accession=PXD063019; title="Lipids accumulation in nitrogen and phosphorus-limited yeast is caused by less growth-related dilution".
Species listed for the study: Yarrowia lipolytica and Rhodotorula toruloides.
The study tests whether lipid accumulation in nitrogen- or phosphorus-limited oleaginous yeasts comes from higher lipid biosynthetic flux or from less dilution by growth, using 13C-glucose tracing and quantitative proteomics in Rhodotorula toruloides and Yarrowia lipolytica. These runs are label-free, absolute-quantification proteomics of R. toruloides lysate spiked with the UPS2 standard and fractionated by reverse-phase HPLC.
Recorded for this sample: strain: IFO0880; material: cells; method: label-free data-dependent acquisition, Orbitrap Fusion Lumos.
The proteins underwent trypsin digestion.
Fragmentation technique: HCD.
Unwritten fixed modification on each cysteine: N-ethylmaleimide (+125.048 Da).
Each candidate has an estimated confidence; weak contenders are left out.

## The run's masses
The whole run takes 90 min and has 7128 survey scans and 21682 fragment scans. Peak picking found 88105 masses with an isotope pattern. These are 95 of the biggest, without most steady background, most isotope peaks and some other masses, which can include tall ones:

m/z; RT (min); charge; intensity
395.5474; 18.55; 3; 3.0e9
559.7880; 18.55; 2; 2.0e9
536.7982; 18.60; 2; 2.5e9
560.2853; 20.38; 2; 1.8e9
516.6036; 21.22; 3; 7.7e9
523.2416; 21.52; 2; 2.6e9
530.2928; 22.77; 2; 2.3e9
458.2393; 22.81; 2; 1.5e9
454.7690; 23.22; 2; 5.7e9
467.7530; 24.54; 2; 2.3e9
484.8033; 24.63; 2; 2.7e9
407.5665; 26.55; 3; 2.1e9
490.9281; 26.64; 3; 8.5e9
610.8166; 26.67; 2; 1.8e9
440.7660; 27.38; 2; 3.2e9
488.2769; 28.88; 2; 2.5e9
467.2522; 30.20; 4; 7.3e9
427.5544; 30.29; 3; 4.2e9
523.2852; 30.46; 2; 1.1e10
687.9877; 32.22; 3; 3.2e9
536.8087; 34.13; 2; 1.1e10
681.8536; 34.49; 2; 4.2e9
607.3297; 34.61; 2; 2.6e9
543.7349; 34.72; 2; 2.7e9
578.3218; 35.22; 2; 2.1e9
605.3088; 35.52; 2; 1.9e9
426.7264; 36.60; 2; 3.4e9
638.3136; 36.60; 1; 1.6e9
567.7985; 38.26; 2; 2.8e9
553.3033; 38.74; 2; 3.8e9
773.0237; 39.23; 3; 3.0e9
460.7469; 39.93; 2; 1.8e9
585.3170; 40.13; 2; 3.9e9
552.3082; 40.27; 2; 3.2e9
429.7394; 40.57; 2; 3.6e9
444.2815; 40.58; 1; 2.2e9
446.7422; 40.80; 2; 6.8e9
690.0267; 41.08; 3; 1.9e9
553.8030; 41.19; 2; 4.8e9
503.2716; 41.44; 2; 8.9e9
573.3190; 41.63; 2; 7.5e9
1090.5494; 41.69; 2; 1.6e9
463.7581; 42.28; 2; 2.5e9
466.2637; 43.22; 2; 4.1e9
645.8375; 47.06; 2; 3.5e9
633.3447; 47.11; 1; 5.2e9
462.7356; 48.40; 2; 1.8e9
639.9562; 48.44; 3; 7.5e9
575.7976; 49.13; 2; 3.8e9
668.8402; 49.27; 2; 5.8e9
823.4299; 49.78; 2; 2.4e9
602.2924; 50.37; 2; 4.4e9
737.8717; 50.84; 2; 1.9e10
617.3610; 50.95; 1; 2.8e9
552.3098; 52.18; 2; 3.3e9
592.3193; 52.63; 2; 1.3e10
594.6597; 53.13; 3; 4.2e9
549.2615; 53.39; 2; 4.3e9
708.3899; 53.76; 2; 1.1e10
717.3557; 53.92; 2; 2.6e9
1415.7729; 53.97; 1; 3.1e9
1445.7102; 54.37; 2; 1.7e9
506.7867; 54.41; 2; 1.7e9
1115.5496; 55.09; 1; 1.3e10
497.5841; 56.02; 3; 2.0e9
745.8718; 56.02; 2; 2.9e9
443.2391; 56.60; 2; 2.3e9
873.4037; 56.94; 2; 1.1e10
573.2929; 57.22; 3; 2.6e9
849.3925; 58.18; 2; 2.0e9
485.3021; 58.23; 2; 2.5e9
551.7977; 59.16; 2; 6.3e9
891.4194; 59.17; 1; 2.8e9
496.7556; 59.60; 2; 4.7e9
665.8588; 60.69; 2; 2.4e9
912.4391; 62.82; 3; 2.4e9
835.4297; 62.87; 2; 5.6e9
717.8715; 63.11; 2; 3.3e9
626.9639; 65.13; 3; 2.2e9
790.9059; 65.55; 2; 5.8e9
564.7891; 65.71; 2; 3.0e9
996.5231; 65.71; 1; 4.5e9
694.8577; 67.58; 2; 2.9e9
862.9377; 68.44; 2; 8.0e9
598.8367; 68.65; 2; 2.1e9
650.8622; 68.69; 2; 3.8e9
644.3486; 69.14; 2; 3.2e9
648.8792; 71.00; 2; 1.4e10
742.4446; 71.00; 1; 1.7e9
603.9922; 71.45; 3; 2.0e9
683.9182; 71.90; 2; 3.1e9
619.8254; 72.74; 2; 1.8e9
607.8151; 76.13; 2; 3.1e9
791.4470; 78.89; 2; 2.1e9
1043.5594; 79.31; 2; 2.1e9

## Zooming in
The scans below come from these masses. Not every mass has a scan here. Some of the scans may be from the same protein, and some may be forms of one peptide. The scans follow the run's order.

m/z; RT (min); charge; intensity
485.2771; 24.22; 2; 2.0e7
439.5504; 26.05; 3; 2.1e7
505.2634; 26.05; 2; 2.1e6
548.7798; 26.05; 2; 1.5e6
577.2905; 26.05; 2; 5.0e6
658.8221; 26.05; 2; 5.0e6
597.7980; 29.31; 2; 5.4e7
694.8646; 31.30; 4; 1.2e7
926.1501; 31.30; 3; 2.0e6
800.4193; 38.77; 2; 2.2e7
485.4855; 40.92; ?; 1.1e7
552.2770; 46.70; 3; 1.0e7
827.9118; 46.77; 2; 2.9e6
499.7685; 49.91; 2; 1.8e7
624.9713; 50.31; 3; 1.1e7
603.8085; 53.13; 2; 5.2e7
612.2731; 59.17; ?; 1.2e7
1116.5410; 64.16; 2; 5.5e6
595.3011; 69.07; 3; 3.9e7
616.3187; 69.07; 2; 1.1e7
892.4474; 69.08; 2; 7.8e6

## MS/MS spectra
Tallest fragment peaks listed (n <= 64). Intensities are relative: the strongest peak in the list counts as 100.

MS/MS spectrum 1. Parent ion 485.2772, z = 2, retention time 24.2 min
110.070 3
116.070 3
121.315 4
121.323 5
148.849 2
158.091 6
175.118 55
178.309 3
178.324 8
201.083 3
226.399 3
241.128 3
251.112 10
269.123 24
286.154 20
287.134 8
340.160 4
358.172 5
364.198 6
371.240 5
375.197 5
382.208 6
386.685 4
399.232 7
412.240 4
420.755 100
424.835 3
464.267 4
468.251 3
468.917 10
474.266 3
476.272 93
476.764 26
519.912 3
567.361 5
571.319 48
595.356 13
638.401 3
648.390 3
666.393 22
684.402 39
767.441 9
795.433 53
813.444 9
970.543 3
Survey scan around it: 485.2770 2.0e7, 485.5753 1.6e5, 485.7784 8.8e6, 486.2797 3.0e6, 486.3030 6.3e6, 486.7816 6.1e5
Peak annotations:
158.091  y1-NH3
175.118  y1
269.123  b2-NH3
287.134  y2-NH3
358.172  y3-NH3
371.240  a3
375.197  y3
382.208  b3-NH3
399.232  b3
412.240  y7-NH3++
420.755  y7++
474.266  y4
476.272  precursor-H2O++
476.764  precursor-NH3++
567.361  a5
571.319  y5
595.356  b5
638.401  a6
666.393  b6
684.402  y6
767.441  a7
795.433  b7
Candidates, best first:
#1 ERLPVAER, 99%
Source protein: BY PROTMAP: gi|472587293|gb|EMS24792.1| Rho guanyl-nucleotide exchange factor [Rhodosporidium toruloides NP11] gi|647401220|emb|CDR47302.1| RHTO0S14e01948g1_1 [Rhodosporidium toruloides] (FGENESH: predicted gene_2.580, A0A0K3CAI0)

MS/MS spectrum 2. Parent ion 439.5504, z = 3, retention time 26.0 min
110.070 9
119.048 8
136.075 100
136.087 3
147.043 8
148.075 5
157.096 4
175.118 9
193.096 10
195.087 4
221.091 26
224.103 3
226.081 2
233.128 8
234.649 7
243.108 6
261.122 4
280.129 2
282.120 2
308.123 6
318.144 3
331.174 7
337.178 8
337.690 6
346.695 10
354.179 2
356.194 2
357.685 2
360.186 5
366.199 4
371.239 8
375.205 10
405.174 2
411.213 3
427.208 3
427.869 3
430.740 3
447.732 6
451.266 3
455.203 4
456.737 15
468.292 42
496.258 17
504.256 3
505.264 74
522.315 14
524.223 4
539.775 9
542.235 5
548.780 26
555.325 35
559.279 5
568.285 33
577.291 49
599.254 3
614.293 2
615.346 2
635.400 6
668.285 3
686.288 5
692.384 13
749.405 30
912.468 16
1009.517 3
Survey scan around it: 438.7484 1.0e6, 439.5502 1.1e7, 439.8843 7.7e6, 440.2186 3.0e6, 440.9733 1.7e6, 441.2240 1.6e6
Peak annotations:
110.070  immonium H
136.075  immonium Y
175.118  y1
193.096  a2
195.087  int GH
221.091  b2
233.128  int PY-CO
234.649  y4++
261.122  int PY
280.129  a3
282.120  int GHS
308.123  b3
318.144  int PYG
337.178  y9+++
337.690  y6-H2O++
346.695  y6++
366.199  y7-H2O++
371.239  y3
375.205  y7++
405.174  b4
447.732  y8-H2O++
451.266  y4-NH3
455.203  int PYGH
456.737  y8++
468.292  y4
496.258  y9-H2O++
505.264  y9++
539.775  y10-H2O++
542.235  int PYGHS
548.780  y10++
555.325  y5
568.285  y11-H2O++
577.291  y11++
692.384  y6
749.405  y7
912.468  y8
1009.517  y9
Candidates, best first:
#1 YGSPYGHSPPVR, 99%
Source protein: BY PROTMAP: gi|472587293|gb|EMS24792.1| Rho guanyl-nucleotide exchange factor [Rhodosporidium toruloides NP11] gi|647401220|emb|CDR47302.1| RHTO0S14e01948g1_1 [Rhodosporidium toruloides] (FGENESH: predicted gene_2.580, A0A0K3CAI0)

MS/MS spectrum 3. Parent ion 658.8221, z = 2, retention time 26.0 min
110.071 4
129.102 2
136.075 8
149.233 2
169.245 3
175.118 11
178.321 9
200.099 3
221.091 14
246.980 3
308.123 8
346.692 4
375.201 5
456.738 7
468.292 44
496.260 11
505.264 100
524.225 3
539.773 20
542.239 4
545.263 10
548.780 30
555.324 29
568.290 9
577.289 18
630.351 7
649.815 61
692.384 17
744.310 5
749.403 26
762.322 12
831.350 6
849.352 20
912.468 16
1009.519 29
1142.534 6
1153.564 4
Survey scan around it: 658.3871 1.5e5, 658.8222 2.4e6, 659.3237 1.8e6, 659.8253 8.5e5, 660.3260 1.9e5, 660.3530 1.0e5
Same neutral mass as scan 2, at another charge and at about the same time. Shared peaks include scan 2's y7, y7++, y8, y8++, y9, y9++, y10++ and y11++.
Peak annotations:
110.071  immonium H
136.075  immonium Y
175.118  y1
221.091  b2
308.123  b3
346.692  y6++
375.201  y7++
456.738  y8++
468.292  y4
496.260  y9-H2O++
505.264  y9++
539.773  y10-H2O++
548.780  y10++
555.324  y5
568.290  y11-H2O++
577.289  y11++
649.815  precursor-H2O++
692.384  y6
744.310  b7-H2O
749.403  y7
762.322  b7
831.350  b8-H2O
849.352  b8
912.468  y8
1009.519  y9
1142.534  b11
1153.564  y11
Candidates, best first:
#1 YGSPYGHSPPVR, 99%
Source protein: BY PROTMAP: gi|472587293|gb|EMS24792.1| Rho guanyl-nucleotide exchange factor [Rhodosporidium toruloides NP11] gi|647401220|emb|CDR47302.1| RHTO0S14e01948g1_1 [Rhodosporidium toruloides] (FGENESH: predicted gene_2.580, A0A0K3CAI0)

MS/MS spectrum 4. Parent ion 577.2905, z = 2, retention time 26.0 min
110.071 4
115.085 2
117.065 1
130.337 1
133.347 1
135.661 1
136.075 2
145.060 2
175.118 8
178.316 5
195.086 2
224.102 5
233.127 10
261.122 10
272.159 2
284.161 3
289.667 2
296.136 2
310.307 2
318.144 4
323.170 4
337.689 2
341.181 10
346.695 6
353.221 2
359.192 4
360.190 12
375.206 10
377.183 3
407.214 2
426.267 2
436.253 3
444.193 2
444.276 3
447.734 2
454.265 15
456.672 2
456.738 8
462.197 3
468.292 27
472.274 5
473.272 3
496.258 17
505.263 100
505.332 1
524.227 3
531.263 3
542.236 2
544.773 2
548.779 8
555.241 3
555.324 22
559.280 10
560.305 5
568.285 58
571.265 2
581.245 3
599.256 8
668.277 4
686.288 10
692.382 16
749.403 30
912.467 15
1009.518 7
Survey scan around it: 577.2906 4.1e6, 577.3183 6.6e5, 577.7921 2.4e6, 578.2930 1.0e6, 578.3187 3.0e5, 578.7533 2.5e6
Compared with scan 2, this peptide measures about 163.06 Da lighter. The two peak together, so the shorter may have broken off the longer in the ion source. The peaks in common include that scan's y6++, y7, y7++, y8, y8++, y9, y9++ and y10++. Moved by the same mass: scan 2's b3 to 145.060 (b2 here).
Peak annotations:
110.071  immonium H
117.065  a2
136.075  immonium Y
145.060  b2
175.118  y1
195.086  int GH
224.102  b3-H2O
233.127  int PY-CO
261.122  int PY
318.144  int PYG
337.689  y6-H2O++
346.695  y6++
375.206  y7++
447.734  y8-H2O++
456.738  y8++
462.197  b5
468.292  y4
496.258  y9-H2O++
505.263  y9++
542.236  int PYGHS
548.779  y10++
555.324  y5
568.285  precursor-H2O++
571.265  a6
581.245  b6-H2O
599.256  b6
668.277  b7-H2O
686.288  b7
692.382  y6
749.403  y7
912.467  y8
1009.518  y9
Candidates, best first:
#1 GSPYGHSPPVR, 99%
Source protein: BY PROTMAP: gi|472587293|gb|EMS24792.1| Rho guanyl-nucleotide exchange factor [Rhodosporidium toruloides NP11] gi|647401220|emb|CDR47302.1| RHTO0S14e01948g1_1 [Rhodosporidium toruloides] (FGENESH: predicted gene_2.580, A0A0K3CAI0)

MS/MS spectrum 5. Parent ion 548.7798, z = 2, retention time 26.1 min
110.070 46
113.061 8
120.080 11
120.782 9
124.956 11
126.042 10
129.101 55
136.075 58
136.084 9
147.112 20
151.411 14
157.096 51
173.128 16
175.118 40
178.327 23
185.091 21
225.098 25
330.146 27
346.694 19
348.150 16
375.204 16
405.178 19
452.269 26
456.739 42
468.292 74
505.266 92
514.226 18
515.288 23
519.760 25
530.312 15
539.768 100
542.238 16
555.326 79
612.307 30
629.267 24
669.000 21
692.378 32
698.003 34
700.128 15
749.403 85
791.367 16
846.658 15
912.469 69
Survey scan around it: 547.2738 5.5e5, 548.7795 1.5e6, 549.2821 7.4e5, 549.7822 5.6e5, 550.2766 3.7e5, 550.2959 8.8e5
Relative to scan 4, this peptide measures about 57.02 Da lighter. The two peak together, so the shorter may have broken off the longer in the ion source. Shared peaks include scan 4's y5, y6, y6++, y7, y7++, y8, y8++ and y9++. Shifted by that mass: that scan's b5 to 405.178 (b4 here), b6 to 542.238 (b5 here), b7 to 629.267 (b6 here).
Peak annotations:
110.070  immonium H
136.075  immonium Y
157.096  a2
175.118  y1
185.091  b2
225.098  int HS
330.146  b3-H2O
346.694  y6++
348.150  b3
375.204  y7++
405.178  b4
456.739  y8++
468.292  y4
505.266  y9++
539.768  precursor-H2O++
542.238  b5
555.326  y5
629.267  b6
692.378  y6
749.403  y7
912.469  y8
Candidates, best first:
#1 SPYGHSPPVR, 99%
Source protein: BY PROTMAP: gi|472587293|gb|EMS24792.1| Rho guanyl-nucleotide exchange factor [Rhodosporidium toruloides NP11] gi|647401220|emb|CDR47302.1| RHTO0S14e01948g1_1 [Rhodosporidium toruloides] (FGENESH: predicted gene_2.580, A0A0K3CAI0)

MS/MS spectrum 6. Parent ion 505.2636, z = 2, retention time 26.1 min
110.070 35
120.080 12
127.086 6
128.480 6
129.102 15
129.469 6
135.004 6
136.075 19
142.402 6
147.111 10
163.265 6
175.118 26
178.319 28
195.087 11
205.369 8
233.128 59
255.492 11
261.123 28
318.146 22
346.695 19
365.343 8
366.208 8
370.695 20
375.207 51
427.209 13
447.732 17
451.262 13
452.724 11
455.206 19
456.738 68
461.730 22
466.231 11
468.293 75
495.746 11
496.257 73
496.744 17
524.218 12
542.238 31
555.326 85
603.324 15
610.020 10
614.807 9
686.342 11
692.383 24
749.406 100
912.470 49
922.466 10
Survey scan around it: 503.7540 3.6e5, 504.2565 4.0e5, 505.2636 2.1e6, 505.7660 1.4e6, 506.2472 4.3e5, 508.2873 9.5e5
Against scan 5, the neutral mass is about 87.03 Da lighter. The two peak together, so the shorter may have broken off the longer in the ion source. Shared peaks include that scan's y4, y5, y6, y6++, y7, y7++, y8 and y8++. Moved by the same mass: scan 5's b3 to 261.123 (b2 here), b4 to 318.146 (b3 here), b5 to 455.206 (b4 here), b6 to 542.238 (b5 here).
Peak annotations:
110.070  immonium H
136.075  immonium Y
175.118  y1
195.087  int GH
233.128  a2
261.123  b2
318.146  b3
346.695  y6++
375.207  y7++
427.209  a4
447.732  y8-H2O++
451.262  y4-NH3
455.206  b4
456.738  y8++
468.293  y4
496.257  precursor-H2O++
542.238  b5
555.326  y5
692.383  y6
749.406  y7
912.470  y8
Candidates, best first:
#1 PYGHSPPVR, 99%
Source protein: BY PROTMAP: gi|472587293|gb|EMS24792.1| Rho guanyl-nucleotide exchange factor [Rhodosporidium toruloides NP11] gi|647401220|emb|CDR47302.1| RHTO0S14e01948g1_1 [Rhodosporidium toruloides] (FGENESH: predicted gene_2.580, A0A0K3CAI0)

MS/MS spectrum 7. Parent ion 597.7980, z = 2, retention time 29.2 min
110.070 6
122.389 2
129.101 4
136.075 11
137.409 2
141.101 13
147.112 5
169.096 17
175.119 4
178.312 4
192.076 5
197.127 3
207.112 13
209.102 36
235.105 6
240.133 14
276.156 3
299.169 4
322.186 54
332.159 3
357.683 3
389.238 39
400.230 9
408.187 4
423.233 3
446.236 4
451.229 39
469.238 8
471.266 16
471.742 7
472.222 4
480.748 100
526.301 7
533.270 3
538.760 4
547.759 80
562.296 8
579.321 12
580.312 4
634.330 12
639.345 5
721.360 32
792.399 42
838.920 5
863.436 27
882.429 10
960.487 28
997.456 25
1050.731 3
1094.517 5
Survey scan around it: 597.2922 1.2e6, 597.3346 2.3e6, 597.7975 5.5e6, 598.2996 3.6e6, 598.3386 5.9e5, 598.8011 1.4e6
Peak annotations:
136.075  immonium Y
141.101  int AP-CO
169.096  int AP
175.119  y1
207.112  a2
235.105  b2
240.133  int APA
332.159  b3
400.230  y3
471.266  y4
471.742  y9-H2O++
480.748  y9++
634.330  y5
721.360  y6
792.399  y7
863.436  y8
960.487  y9
Candidates, best first:
#1 YAPAASYAPQR, 99%
Source protein: BY PROTMAP: gi|472587293|gb|EMS24792.1| Rho guanyl-nucleotide exchange factor [Rhodosporidium toruloides NP11] gi|647401220|emb|CDR47302.1| RHTO0S14e01948g1_1 [Rhodosporidium toruloides] (FGENESH: predicted gene_2.580, A0A0K3CAI0)

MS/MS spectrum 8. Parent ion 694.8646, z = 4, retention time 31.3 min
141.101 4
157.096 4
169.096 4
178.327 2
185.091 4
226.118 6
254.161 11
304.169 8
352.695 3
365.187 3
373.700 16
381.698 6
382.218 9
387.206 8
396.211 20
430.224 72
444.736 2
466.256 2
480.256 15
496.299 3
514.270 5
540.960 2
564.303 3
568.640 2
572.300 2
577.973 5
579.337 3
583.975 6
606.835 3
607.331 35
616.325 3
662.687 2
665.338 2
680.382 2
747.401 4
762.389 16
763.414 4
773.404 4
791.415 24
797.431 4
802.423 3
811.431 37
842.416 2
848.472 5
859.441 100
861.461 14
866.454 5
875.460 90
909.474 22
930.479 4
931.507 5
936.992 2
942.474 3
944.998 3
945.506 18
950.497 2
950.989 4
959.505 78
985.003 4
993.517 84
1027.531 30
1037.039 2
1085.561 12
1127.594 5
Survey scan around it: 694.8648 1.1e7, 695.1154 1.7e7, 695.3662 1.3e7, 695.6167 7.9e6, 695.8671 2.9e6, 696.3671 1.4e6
Peak annotations:
141.101  int PA-CO
157.096  int PS-CO
169.096  int PA
185.091  int PS
226.118  int PQ
254.161  b2
304.169  b5++
352.695  b6++
381.698  y6++
382.218  b3
387.206  b7-H2O++
396.211  b7++
430.224  y7++
444.736  b8++
480.256  b9++
514.270  y9++
579.337  a5
583.975  b16+++
606.835  b11++
607.331  b5
616.325  b17+++
662.687  y18+++
665.338  y5
747.401  b14++
762.389  y6
773.404  b7-H2O
791.415  b7
802.423  b15-H2O++
811.431  b15++
842.416  y7-NH3
859.441  y7
866.454  b16-H2O++
875.460  b16++
909.474  y16++
930.479  y8
931.507  a9
942.474  b9-NH3
944.998  y17++
950.497  b18-H2O++
950.989  b18-NH3++
959.505  b9
985.003  y18-NH3++
993.517  y18++
1027.531  y9
1037.039  y19++
1085.561  y20++
Candidates, best first:
#1 RPQPQPSPAPRPPSQQPAPPQAQYR, 99%
Source protein: BY PROTMAP: gi|472587293|gb|EMS24792.1| Rho guanyl-nucleotide exchange factor [Rhodosporidium toruloides NP11] gi|647401220|emb|CDR47302.1| RHTO0S14e01948g1_1 [Rhodosporidium toruloides] (FGENESH: predicted gene_2.580, A0A0K3CAI0)

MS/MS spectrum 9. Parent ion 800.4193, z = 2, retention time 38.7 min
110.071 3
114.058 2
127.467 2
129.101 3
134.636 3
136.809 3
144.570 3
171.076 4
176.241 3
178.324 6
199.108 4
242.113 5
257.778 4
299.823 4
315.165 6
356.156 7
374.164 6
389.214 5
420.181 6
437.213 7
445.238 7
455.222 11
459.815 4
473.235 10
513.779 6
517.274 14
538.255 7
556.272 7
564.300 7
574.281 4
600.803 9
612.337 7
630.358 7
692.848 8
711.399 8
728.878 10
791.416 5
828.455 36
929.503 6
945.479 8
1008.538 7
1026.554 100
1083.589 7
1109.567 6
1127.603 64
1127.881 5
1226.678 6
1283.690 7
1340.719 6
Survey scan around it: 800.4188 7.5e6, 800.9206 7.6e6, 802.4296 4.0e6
Peak annotations:
129.101  y1-H2O
171.076  b2-H2O
199.108  int TP
242.113  b3-H2O
315.165  y3-NH3
356.156  b5-H2O
374.164  b5
389.214  y4
445.238  a6
455.222  b6-H2O
473.235  b6
513.779  y11++
517.274  y6
556.272  b7-H2O
564.300  y12++
574.281  b7
630.358  y7
791.416  precursor-H2O++
828.455  y9
929.503  y10
1008.538  y11-H2O
1026.554  y11
1127.603  y12
1226.678  y13
1283.690  y14
1340.719  y15
Candidates, best first:
#1 TSAGGVTPTPTLGAGQGK, 99%
Source protein: BY PROTMAP: gi|472587293|gb|EMS24792.1| Rho guanyl-nucleotide exchange factor [Rhodosporidium toruloides NP11] gi|647401220|emb|CDR47302.1| RHTO0S14e01948g1_1 [Rhodosporidium toruloides] (FGENESH: predicted gene_2.580, A0A0K3CAI0)

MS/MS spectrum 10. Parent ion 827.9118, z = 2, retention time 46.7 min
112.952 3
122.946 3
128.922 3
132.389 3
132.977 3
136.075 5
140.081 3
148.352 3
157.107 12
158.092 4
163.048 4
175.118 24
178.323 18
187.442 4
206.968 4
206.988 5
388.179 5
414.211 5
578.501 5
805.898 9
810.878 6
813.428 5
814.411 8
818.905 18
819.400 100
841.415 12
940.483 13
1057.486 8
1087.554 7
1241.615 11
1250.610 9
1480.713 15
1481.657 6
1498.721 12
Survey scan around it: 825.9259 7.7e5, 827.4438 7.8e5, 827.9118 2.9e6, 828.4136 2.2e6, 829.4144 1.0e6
Peak annotations:
136.075  immonium Y
157.107  y1-H2O
158.092  y1-NH3
175.118  y1
388.179  y3-NH3
414.211  b3
814.411  y6
818.905  precursor-H2O++
819.400  precursor-NH3++
841.415  b7
940.483  b8
1057.486  y8
1087.554  b9
1241.615  y10
1250.610  b10
1480.713  b12
1498.721  y12
Candidates, best first:
#1 RQEAINEVFYTER, 99%
Source protein: BY PROTMAP: gi|472587293|gb|EMS24792.1| Rho guanyl-nucleotide exchange factor [Rhodosporidium toruloides NP11] gi|647401220|emb|CDR47302.1| RHTO0S14e01948g1_1 [Rhodosporidium toruloides] (FGENESH: predicted gene_2.580, A0A0K3CAI0)

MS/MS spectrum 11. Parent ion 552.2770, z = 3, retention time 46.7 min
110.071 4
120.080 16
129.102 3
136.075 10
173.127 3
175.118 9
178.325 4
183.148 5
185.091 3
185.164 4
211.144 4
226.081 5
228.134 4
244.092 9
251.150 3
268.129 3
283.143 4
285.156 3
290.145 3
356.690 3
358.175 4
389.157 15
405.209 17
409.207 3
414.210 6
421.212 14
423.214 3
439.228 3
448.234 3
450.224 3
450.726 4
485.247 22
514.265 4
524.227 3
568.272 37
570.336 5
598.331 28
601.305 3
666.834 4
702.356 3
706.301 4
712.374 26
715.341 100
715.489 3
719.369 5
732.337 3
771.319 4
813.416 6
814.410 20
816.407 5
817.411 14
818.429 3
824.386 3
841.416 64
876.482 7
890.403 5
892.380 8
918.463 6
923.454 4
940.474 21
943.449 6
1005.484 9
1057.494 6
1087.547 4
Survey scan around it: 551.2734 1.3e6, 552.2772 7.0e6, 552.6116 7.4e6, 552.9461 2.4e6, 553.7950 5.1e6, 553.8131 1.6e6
The same neutral mass as scan 10, at another charge and at about the same time. Recurring here: scan 10's b3, b7, b9, y1, y6 and y8.
Peak annotations:
120.080  immonium F
136.075  immonium Y
175.118  y1
226.081  int NE-H2O
228.134  int IN
244.092  int NE
356.690  b6++
358.175  y5++
405.209  y3
414.210  b3
421.212  b7++
485.247  b4
568.272  y4
570.336  a5
598.331  b5
712.374  b6
715.341  y5
732.337  b12-NH3++
813.416  a7
814.410  y6
824.386  b7-NH3
841.416  b7
923.454  b8-NH3
943.449  y7
1057.494  y8
1087.547  b9
Candidates, best first:
#1 RQEAINEVFYTER, 99%
Source protein: BY PROTMAP: gi|472587293|gb|EMS24792.1| Rho guanyl-nucleotide exchange factor [Rhodosporidium toruloides NP11] gi|647401220|emb|CDR47302.1| RHTO0S14e01948g1_1 [Rhodosporidium toruloides] (FGENESH: predicted gene_2.580, A0A0K3CAI0)

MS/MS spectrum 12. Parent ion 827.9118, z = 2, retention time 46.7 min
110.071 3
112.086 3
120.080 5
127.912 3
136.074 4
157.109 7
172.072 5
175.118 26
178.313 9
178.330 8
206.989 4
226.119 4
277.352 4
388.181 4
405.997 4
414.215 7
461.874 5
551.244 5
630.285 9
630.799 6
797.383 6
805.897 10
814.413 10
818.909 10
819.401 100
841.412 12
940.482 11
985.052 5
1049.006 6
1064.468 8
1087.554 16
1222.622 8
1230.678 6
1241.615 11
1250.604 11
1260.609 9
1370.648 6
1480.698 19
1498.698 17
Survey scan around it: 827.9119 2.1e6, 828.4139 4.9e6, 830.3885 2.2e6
The same precursor as scan 10 and at about the same time. Recurring here: that scan's b8, b9, b10, b12, y1, y6, y10 and y12.
Peak annotations:
112.086  immonium R-NH3
120.080  immonium F
136.074  immonium Y
157.109  y1-H2O
175.118  y1
388.181  y3-NH3
414.215  b3
551.244  y4-NH3
797.383  y6-NH3
814.413  y6
818.909  precursor-H2O++
819.401  precursor-NH3++
841.412  b7
940.482  b8
1087.554  b9
1222.622  a10
1241.615  y10
1250.604  b10
1370.648  y11
1480.698  b12
1498.698  y12
Candidates, best first:
#1 RQEAINEVFYTER, 99%
Source protein: BY PROTMAP: gi|472587293|gb|EMS24792.1| Rho guanyl-nucleotide exchange factor [Rhodosporidium toruloides NP11] gi|647401220|emb|CDR47302.1| RHTO0S14e01948g1_1 [Rhodosporidium toruloides] (FGENESH: predicted gene_2.580, A0A0K3CAI0)

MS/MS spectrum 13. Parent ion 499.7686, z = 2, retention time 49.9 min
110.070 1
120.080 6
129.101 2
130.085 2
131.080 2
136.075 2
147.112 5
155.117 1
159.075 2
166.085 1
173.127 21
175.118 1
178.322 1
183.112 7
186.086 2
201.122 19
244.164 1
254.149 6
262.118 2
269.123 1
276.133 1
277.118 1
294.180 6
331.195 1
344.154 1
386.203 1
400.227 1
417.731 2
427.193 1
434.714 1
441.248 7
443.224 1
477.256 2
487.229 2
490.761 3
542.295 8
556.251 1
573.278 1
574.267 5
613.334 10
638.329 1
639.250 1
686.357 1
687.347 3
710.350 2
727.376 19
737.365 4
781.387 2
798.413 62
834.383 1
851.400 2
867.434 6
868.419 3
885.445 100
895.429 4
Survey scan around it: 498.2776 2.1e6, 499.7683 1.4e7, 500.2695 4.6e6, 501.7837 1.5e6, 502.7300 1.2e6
Peak annotations:
120.080  immonium F
129.101  y1-H2O
130.085  y1-NH3
131.080  int SA-CO
147.112  y1
159.075  int SA
173.127  a2
183.112  b2-H2O
186.086  int AN
201.122  b2
244.164  a3
254.149  b3-H2O
294.180  y2
344.154  int SANA
386.203  b4
434.714  y8-NH3++
441.248  y3
443.224  y8++
490.761  precursor-H2O++
542.295  y4
613.334  y5
687.347  b7-H2O
710.350  y6-NH3
727.376  y6
781.387  y7-NH3
798.413  y7
867.434  y8-H2O
868.419  y8-NH3
885.445  y8
Candidates, best first:
#1 ISANATFFK, 99%
Source protein: BY PROTMAP: gi|472587293|gb|EMS24792.1| Rho guanyl-nucleotide exchange factor [Rhodosporidium toruloides NP11] gi|647401220|emb|CDR47302.1| RHTO0S14e01948g1_1 [Rhodosporidium toruloides] (FGENESH: predicted gene_2.580, A0A0K3CAI0)

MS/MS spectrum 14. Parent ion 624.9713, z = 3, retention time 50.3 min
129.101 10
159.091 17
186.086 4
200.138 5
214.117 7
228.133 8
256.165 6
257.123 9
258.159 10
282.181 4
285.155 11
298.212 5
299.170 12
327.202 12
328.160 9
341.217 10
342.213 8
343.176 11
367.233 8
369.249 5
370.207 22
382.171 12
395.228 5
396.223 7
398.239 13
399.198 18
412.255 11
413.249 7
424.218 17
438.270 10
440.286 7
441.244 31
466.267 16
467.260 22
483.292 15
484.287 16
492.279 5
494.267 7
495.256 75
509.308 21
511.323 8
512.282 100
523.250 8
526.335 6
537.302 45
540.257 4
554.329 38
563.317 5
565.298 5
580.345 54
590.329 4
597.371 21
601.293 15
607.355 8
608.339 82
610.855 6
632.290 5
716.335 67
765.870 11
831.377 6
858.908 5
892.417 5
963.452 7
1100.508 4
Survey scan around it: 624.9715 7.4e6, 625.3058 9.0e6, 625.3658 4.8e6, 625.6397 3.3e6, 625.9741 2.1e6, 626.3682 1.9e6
Peak annotations:
129.101  a2
159.091  immonium W
343.176  b3
601.293  y7
632.290  y12++
716.335  y14++
765.870  y15++
858.908  y16++
892.417  y9
963.452  y10
1100.508  y11
Candidates, best first:
#1 GVWVPAYHAYQPGGEGGK, 90%
Source protein: FGENESH: predicted gene_6.408 protein (FGENESH: predicted gene_6.408, A0A0K3CGF9)

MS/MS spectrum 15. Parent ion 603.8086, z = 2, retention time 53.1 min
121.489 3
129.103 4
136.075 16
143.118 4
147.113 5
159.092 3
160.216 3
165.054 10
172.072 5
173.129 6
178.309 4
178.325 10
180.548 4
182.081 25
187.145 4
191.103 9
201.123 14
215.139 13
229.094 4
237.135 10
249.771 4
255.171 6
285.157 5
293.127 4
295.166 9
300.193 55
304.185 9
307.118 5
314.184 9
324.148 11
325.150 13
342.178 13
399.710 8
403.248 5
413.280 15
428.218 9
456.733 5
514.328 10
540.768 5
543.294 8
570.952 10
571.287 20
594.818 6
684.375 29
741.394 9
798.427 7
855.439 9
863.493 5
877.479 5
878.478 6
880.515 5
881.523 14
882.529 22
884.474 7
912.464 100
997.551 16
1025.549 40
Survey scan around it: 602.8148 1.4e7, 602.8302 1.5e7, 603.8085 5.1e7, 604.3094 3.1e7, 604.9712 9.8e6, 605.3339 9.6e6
Peak annotations:
136.075  immonium Y
172.072  int GGG
182.081  y1
229.094  int GGGG
285.157  int LGGG
295.166  y2
399.710  b8++
428.218  b9++
456.733  b10++
543.294  a5
571.287  b5
594.818  precursor-H2O++
684.375  b6
741.394  b7
798.427  b8
855.439  b9
912.464  b10
997.551  a11
1025.549  b11
Candidates, best first:
#1 REEGVLGGGGLY, 99%
Source protein: FGENESH: predicted gene_6.408 protein (FGENESH: predicted gene_6.408, A0A0K3CGF9)

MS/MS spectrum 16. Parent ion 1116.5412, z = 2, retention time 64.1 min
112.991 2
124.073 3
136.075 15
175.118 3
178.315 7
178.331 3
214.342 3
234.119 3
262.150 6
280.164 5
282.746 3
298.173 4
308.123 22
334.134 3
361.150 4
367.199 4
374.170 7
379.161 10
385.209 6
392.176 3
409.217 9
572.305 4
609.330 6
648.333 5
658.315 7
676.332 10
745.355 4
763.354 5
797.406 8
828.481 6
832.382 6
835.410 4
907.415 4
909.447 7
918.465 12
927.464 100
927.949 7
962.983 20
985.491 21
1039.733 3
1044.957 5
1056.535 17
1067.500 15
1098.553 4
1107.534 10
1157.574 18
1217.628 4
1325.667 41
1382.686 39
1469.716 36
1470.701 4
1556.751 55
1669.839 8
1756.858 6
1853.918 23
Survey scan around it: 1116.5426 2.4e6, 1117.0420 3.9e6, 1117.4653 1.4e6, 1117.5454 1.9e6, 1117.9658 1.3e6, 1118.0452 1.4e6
Peak annotations:
136.075  immonium Y
175.118  y1
262.150  y2
280.164  int PSL-H2O
298.173  int PSL
308.123  b3
361.150  b4-H2O
379.161  b4
385.209  int PSLS
409.217  y3
609.330  y5
648.333  a7
658.315  b7-H2O
676.332  b7
745.355  b8-H2O
763.354  b8
797.406  y7
832.382  b9-H2O
835.410  y17++
907.415  b10
918.465  y19-H2O++
927.464  y19++
962.983  y20++
985.491  y9
1056.535  y10
1107.534  precursor-H2O++
1157.574  y11
1325.667  y13
1382.686  y14
1469.716  y15
1556.751  y16
1669.839  y17
1756.858  y18
1853.918  y19
Candidates, best first:
#1 SGYAPSLSSGPATASTSTSLFSR, 99%
Source protein: BY PROTMAP: gi|472587293|gb|EMS24792.1| Rho guanyl-nucleotide exchange factor [Rhodosporidium toruloides NP11] gi|647401220|emb|CDR47302.1| RHTO0S14e01948g1_1 [Rhodosporidium toruloides] (FGENESH: predicted gene_2.580, A0A0K3CAI0)

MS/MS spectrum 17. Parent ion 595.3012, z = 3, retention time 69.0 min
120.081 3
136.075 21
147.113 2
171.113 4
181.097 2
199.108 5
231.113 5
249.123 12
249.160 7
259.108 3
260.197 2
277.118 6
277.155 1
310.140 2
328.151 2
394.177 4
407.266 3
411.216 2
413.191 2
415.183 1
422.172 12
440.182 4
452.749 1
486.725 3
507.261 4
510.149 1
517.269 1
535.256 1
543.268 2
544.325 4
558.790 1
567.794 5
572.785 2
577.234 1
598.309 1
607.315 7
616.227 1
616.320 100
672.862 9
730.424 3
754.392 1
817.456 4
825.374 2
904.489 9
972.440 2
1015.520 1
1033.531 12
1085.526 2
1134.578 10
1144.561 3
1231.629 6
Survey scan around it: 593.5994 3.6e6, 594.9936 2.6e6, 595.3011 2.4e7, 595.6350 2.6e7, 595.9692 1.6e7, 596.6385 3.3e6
Peak annotations:
120.081  immonium F
136.075  immonium Y
147.113  y1
171.113  int PT-CO
181.097  int PT-H2O
199.108  int PT
249.123  a2
249.160  int YI-CO
259.108  b2-H2O
260.197  y2
277.118  b2
277.155  int YI
310.140  int PTE-H2O
328.151  int PTE
407.266  y3
415.183  int PTES
422.172  b3-H2O
440.182  b3
452.749  y8++
517.269  y9++
535.256  b4-H2O
544.325  y4
558.790  y10-H2O++
567.794  y10++
607.315  y11-H2O++
616.320  y11++
672.862  y12++
730.424  y6
754.392  y13++
817.456  y7
904.489  y8
1015.520  y9-H2O
1033.531  y9
1134.578  y10
1231.629  y11
Candidates, best first:
#1 EFYIPTESSSVHFLK, 99%
Source protein: BY PROTMAP: gi|472587293|gb|EMS24792.1| Rho guanyl-nucleotide exchange factor [Rhodosporidium toruloides NP11] gi|647401220|emb|CDR47302.1| RHTO0S14e01948g1_1 [Rhodosporidium toruloides] (FGENESH: predicted gene_2.580, A0A0K3CAI0)

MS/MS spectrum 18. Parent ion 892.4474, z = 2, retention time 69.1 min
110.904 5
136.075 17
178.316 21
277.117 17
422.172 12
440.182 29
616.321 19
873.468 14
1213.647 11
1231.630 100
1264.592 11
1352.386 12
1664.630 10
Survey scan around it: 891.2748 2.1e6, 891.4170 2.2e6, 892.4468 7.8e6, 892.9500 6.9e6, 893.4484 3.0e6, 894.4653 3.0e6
The same neutral mass as scan 17, at another charge and at about the same time. Shared peaks include that scan's b2, b3, y11 and y11++.
Peak annotations:
136.075  immonium Y
277.117  b2
422.172  b3-H2O
440.182  b3
616.321  y11++
1231.630  y11
Candidates, best first:
#1 EFYIPTESSSVHFLK, 60%
Source protein: BY PROTMAP: gi|472587293|gb|EMS24792.1| Rho guanyl-nucleotide exchange factor [Rhodosporidium toruloides NP11] gi|647401220|emb|CDR47302.1| RHTO0S14e01948g1_1 [Rhodosporidium toruloides] (FGENESH: predicted gene_2.580, A0A0K3CAI0), if the peptide is right

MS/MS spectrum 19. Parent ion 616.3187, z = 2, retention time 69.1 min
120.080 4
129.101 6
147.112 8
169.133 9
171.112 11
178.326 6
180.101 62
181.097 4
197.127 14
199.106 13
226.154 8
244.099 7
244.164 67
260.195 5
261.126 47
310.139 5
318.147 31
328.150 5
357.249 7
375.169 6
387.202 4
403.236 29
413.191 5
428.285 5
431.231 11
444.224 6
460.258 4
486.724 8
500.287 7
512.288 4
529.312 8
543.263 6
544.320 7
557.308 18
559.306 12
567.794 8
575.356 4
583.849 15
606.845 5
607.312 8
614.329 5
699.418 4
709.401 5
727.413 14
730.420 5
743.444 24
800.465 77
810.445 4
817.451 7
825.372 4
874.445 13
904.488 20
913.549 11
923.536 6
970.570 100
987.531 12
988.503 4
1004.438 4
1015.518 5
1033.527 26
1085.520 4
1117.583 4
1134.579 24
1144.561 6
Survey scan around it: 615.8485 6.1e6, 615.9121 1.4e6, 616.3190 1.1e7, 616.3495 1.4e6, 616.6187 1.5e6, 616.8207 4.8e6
Relative to scan 17, this peptide measures about 552.26 Da lighter. The two peak together, so the shorter may have broken off the longer in the ion source. Recurring here: scan 17's y2, y4, y6, y7, y8, y9, y10 and y10++.
Peak annotations:
120.080  immonium F
129.101  y1-H2O
147.112  y1
171.112  a2
181.097  b2-H2O
199.106  b2
260.195  y2
310.139  b3-H2O
328.150  b3
413.191  b8++
486.724  b9++
543.263  b10++
544.320  y4
567.794  y10++
607.312  precursor-H2O++
730.420  y6
817.451  y7
825.372  b8
904.488  y8
1015.518  y9-H2O
1033.527  y9
1085.520  b10
1134.579  y10
Candidates, best first:
#1 PTESSSVHFLK, 99%
Source protein: BY PROTMAP: gi|472587293|gb|EMS24792.1| Rho guanyl-nucleotide exchange factor [Rhodosporidium toruloides NP11] gi|647401220|emb|CDR47302.1| RHTO0S14e01948g1_1 [Rhodosporidium toruloides] (FGENESH: predicted gene_2.580, A0A0K3CAI0)

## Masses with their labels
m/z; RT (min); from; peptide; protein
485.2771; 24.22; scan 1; ERLPVAER; BY PROTMAP: gi|472587293|gb|EMS24792.1| Rho guanyl-nucleotide exchange factor [Rhodosporidium toruloides NP11] gi|647401220|emb|CDR47302.1| RHTO0S14e01948g1_1 [Rhodosporidium toruloides] (A0A0K3CAI0)
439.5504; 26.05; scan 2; YGSPYGHSPPVR; BY PROTMAP: gi|472587293|gb|EMS24792.1| Rho guanyl-nucleotide exchange factor [Rhodosporidium toruloides NP11] gi|647401220|emb|CDR47302.1| RHTO0S14e01948g1_1 [Rhodosporidium toruloides] (A0A0K3CAI0)
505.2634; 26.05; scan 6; PYGHSPPVR; BY PROTMAP: gi|472587293|gb|EMS24792.1| Rho guanyl-nucleotide exchange factor [Rhodosporidium toruloides NP11] gi|647401220|emb|CDR47302.1| RHTO0S14e01948g1_1 [Rhodosporidium toruloides] (A0A0K3CAI0)
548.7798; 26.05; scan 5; SPYGHSPPVR; BY PROTMAP: gi|472587293|gb|EMS24792.1| Rho guanyl-nucleotide exchange factor [Rhodosporidium toruloides NP11] gi|647401220|emb|CDR47302.1| RHTO0S14e01948g1_1 [Rhodosporidium toruloides] (A0A0K3CAI0)
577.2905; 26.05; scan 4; GSPYGHSPPVR; BY PROTMAP: gi|472587293|gb|EMS24792.1| Rho guanyl-nucleotide exchange factor [Rhodosporidium toruloides NP11] gi|647401220|emb|CDR47302.1| RHTO0S14e01948g1_1 [Rhodosporidium toruloides] (A0A0K3CAI0)
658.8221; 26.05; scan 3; YGSPYGHSPPVR; BY PROTMAP: gi|472587293|gb|EMS24792.1| Rho guanyl-nucleotide exchange factor [Rhodosporidium toruloides NP11] gi|647401220|emb|CDR47302.1| RHTO0S14e01948g1_1 [Rhodosporidium toruloides] (A0A0K3CAI0)
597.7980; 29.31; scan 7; YAPAASYAPQR; BY PROTMAP: gi|472587293|gb|EMS24792.1| Rho guanyl-nucleotide exchange factor [Rhodosporidium toruloides NP11] gi|647401220|emb|CDR47302.1| RHTO0S14e01948g1_1 [Rhodosporidium toruloides] (A0A0K3CAI0)
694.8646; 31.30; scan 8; RPQPQPSPAPRPPSQQPAPPQAQYR; BY PROTMAP: gi|472587293|gb|EMS24792.1| Rho guanyl-nucleotide exchange factor [Rhodosporidium toruloides NP11] gi|647401220|emb|CDR47302.1| RHTO0S14e01948g1_1 [Rhodosporidium toruloides] (A0A0K3CAI0)
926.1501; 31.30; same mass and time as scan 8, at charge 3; RPQPQPSPAPRPPSQQPAPPQAQYR; BY PROTMAP: gi|472587293|gb|EMS24792.1| Rho guanyl-nucleotide exchange factor [Rhodosporidium toruloides NP11] gi|647401220|emb|CDR47302.1| RHTO0S14e01948g1_1 [Rhodosporidium toruloides] (A0A0K3CAI0)
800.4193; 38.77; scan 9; TSAGGVTPTPTLGAGQGK; BY PROTMAP: gi|472587293|gb|EMS24792.1| Rho guanyl-nucleotide exchange factor [Rhodosporidium toruloides NP11] gi|647401220|emb|CDR47302.1| RHTO0S14e01948g1_1 [Rhodosporidium toruloides] (A0A0K3CAI0)
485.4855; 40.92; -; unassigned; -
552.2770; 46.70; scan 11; RQEAINEVFYTER; BY PROTMAP: gi|472587293|gb|EMS24792.1| Rho guanyl-nucleotide exchange factor [Rhodosporidium toruloides NP11] gi|647401220|emb|CDR47302.1| RHTO0S14e01948g1_1 [Rhodosporidium toruloides] (A0A0K3CAI0)
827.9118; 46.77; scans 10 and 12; RQEAINEVFYTER; BY PROTMAP: gi|472587293|gb|EMS24792.1| Rho guanyl-nucleotide exchange factor [Rhodosporidium toruloides NP11] gi|647401220|emb|CDR47302.1| RHTO0S14e01948g1_1 [Rhodosporidium toruloides] (A0A0K3CAI0)
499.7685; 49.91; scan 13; ISANATFFK; BY PROTMAP: gi|472587293|gb|EMS24792.1| Rho guanyl-nucleotide exchange factor [Rhodosporidium toruloides NP11] gi|647401220|emb|CDR47302.1| RHTO0S14e01948g1_1 [Rhodosporidium toruloides] (A0A0K3CAI0)
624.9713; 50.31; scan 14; GVWVPAYHAYQPGGEGGK; FGENESH: predicted gene_6.408 protein (A0A0K3CGF9)
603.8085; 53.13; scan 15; REEGVLGGGGLY; FGENESH: predicted gene_6.408 protein (A0A0K3CGF9)
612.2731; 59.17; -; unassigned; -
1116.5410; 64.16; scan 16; SGYAPSLSSGPATASTSTSLFSR; BY PROTMAP: gi|472587293|gb|EMS24792.1| Rho guanyl-nucleotide exchange factor [Rhodosporidium toruloides NP11] gi|647401220|emb|CDR47302.1| RHTO0S14e01948g1_1 [Rhodosporidium toruloides] (A0A0K3CAI0)
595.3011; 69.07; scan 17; EFYIPTESSSVHFLK; BY PROTMAP: gi|472587293|gb|EMS24792.1| Rho guanyl-nucleotide exchange factor [Rhodosporidium toruloides NP11] gi|647401220|emb|CDR47302.1| RHTO0S14e01948g1_1 [Rhodosporidium toruloides] (A0A0K3CAI0)
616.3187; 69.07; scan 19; PTESSSVHFLK; BY PROTMAP: gi|472587293|gb|EMS24792.1| Rho guanyl-nucleotide exchange factor [Rhodosporidium toruloides NP11] gi|647401220|emb|CDR47302.1| RHTO0S14e01948g1_1 [Rhodosporidium toruloides] (A0A0K3CAI0)
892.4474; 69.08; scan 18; EFYIPTESSSVHFLK (uncertain); BY PROTMAP: gi|472587293|gb|EMS24792.1| Rho guanyl-nucleotide exchange factor [Rhodosporidium toruloides NP11] gi|647401220|emb|CDR47302.1| RHTO0S14e01948g1_1 [Rhodosporidium toruloides] (A0A0K3CAI0), if the peptide is right

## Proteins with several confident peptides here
- Scans 1, 2, 3, 4, 5, 6, 7, 8, 9, 10, 11, 12, 13, 16, 17 and 19: 13 peptides of BY PROTMAP: gi|472587293|gb|EMS24792.1| Rho guanyl-nucleotide exchange factor [Rhodosporidium toruloides NP11] gi|647401220|emb|CDR47302.1| RHTO0S14e01948g1_1 [Rhodosporidium toruloides] (FGENESH: predicted gene_2.580, A0A0K3CAI0). These scans cover residues 21-45, 147-157, 244-266, 353-370, 568-575, 812-824, 1279-1287, 1342-1356 and 1507-1518 of its 1547 residues. Scan 18 may belong here too.
- Scans 14 and 15: 2 peptides of FGENESH: predicted gene_6.408 protein (FGENESH: predicted gene_6.408, A0A0K3CGF9). These scans cover residues 1647-1658 and 1864-1881 of its 1917 residues.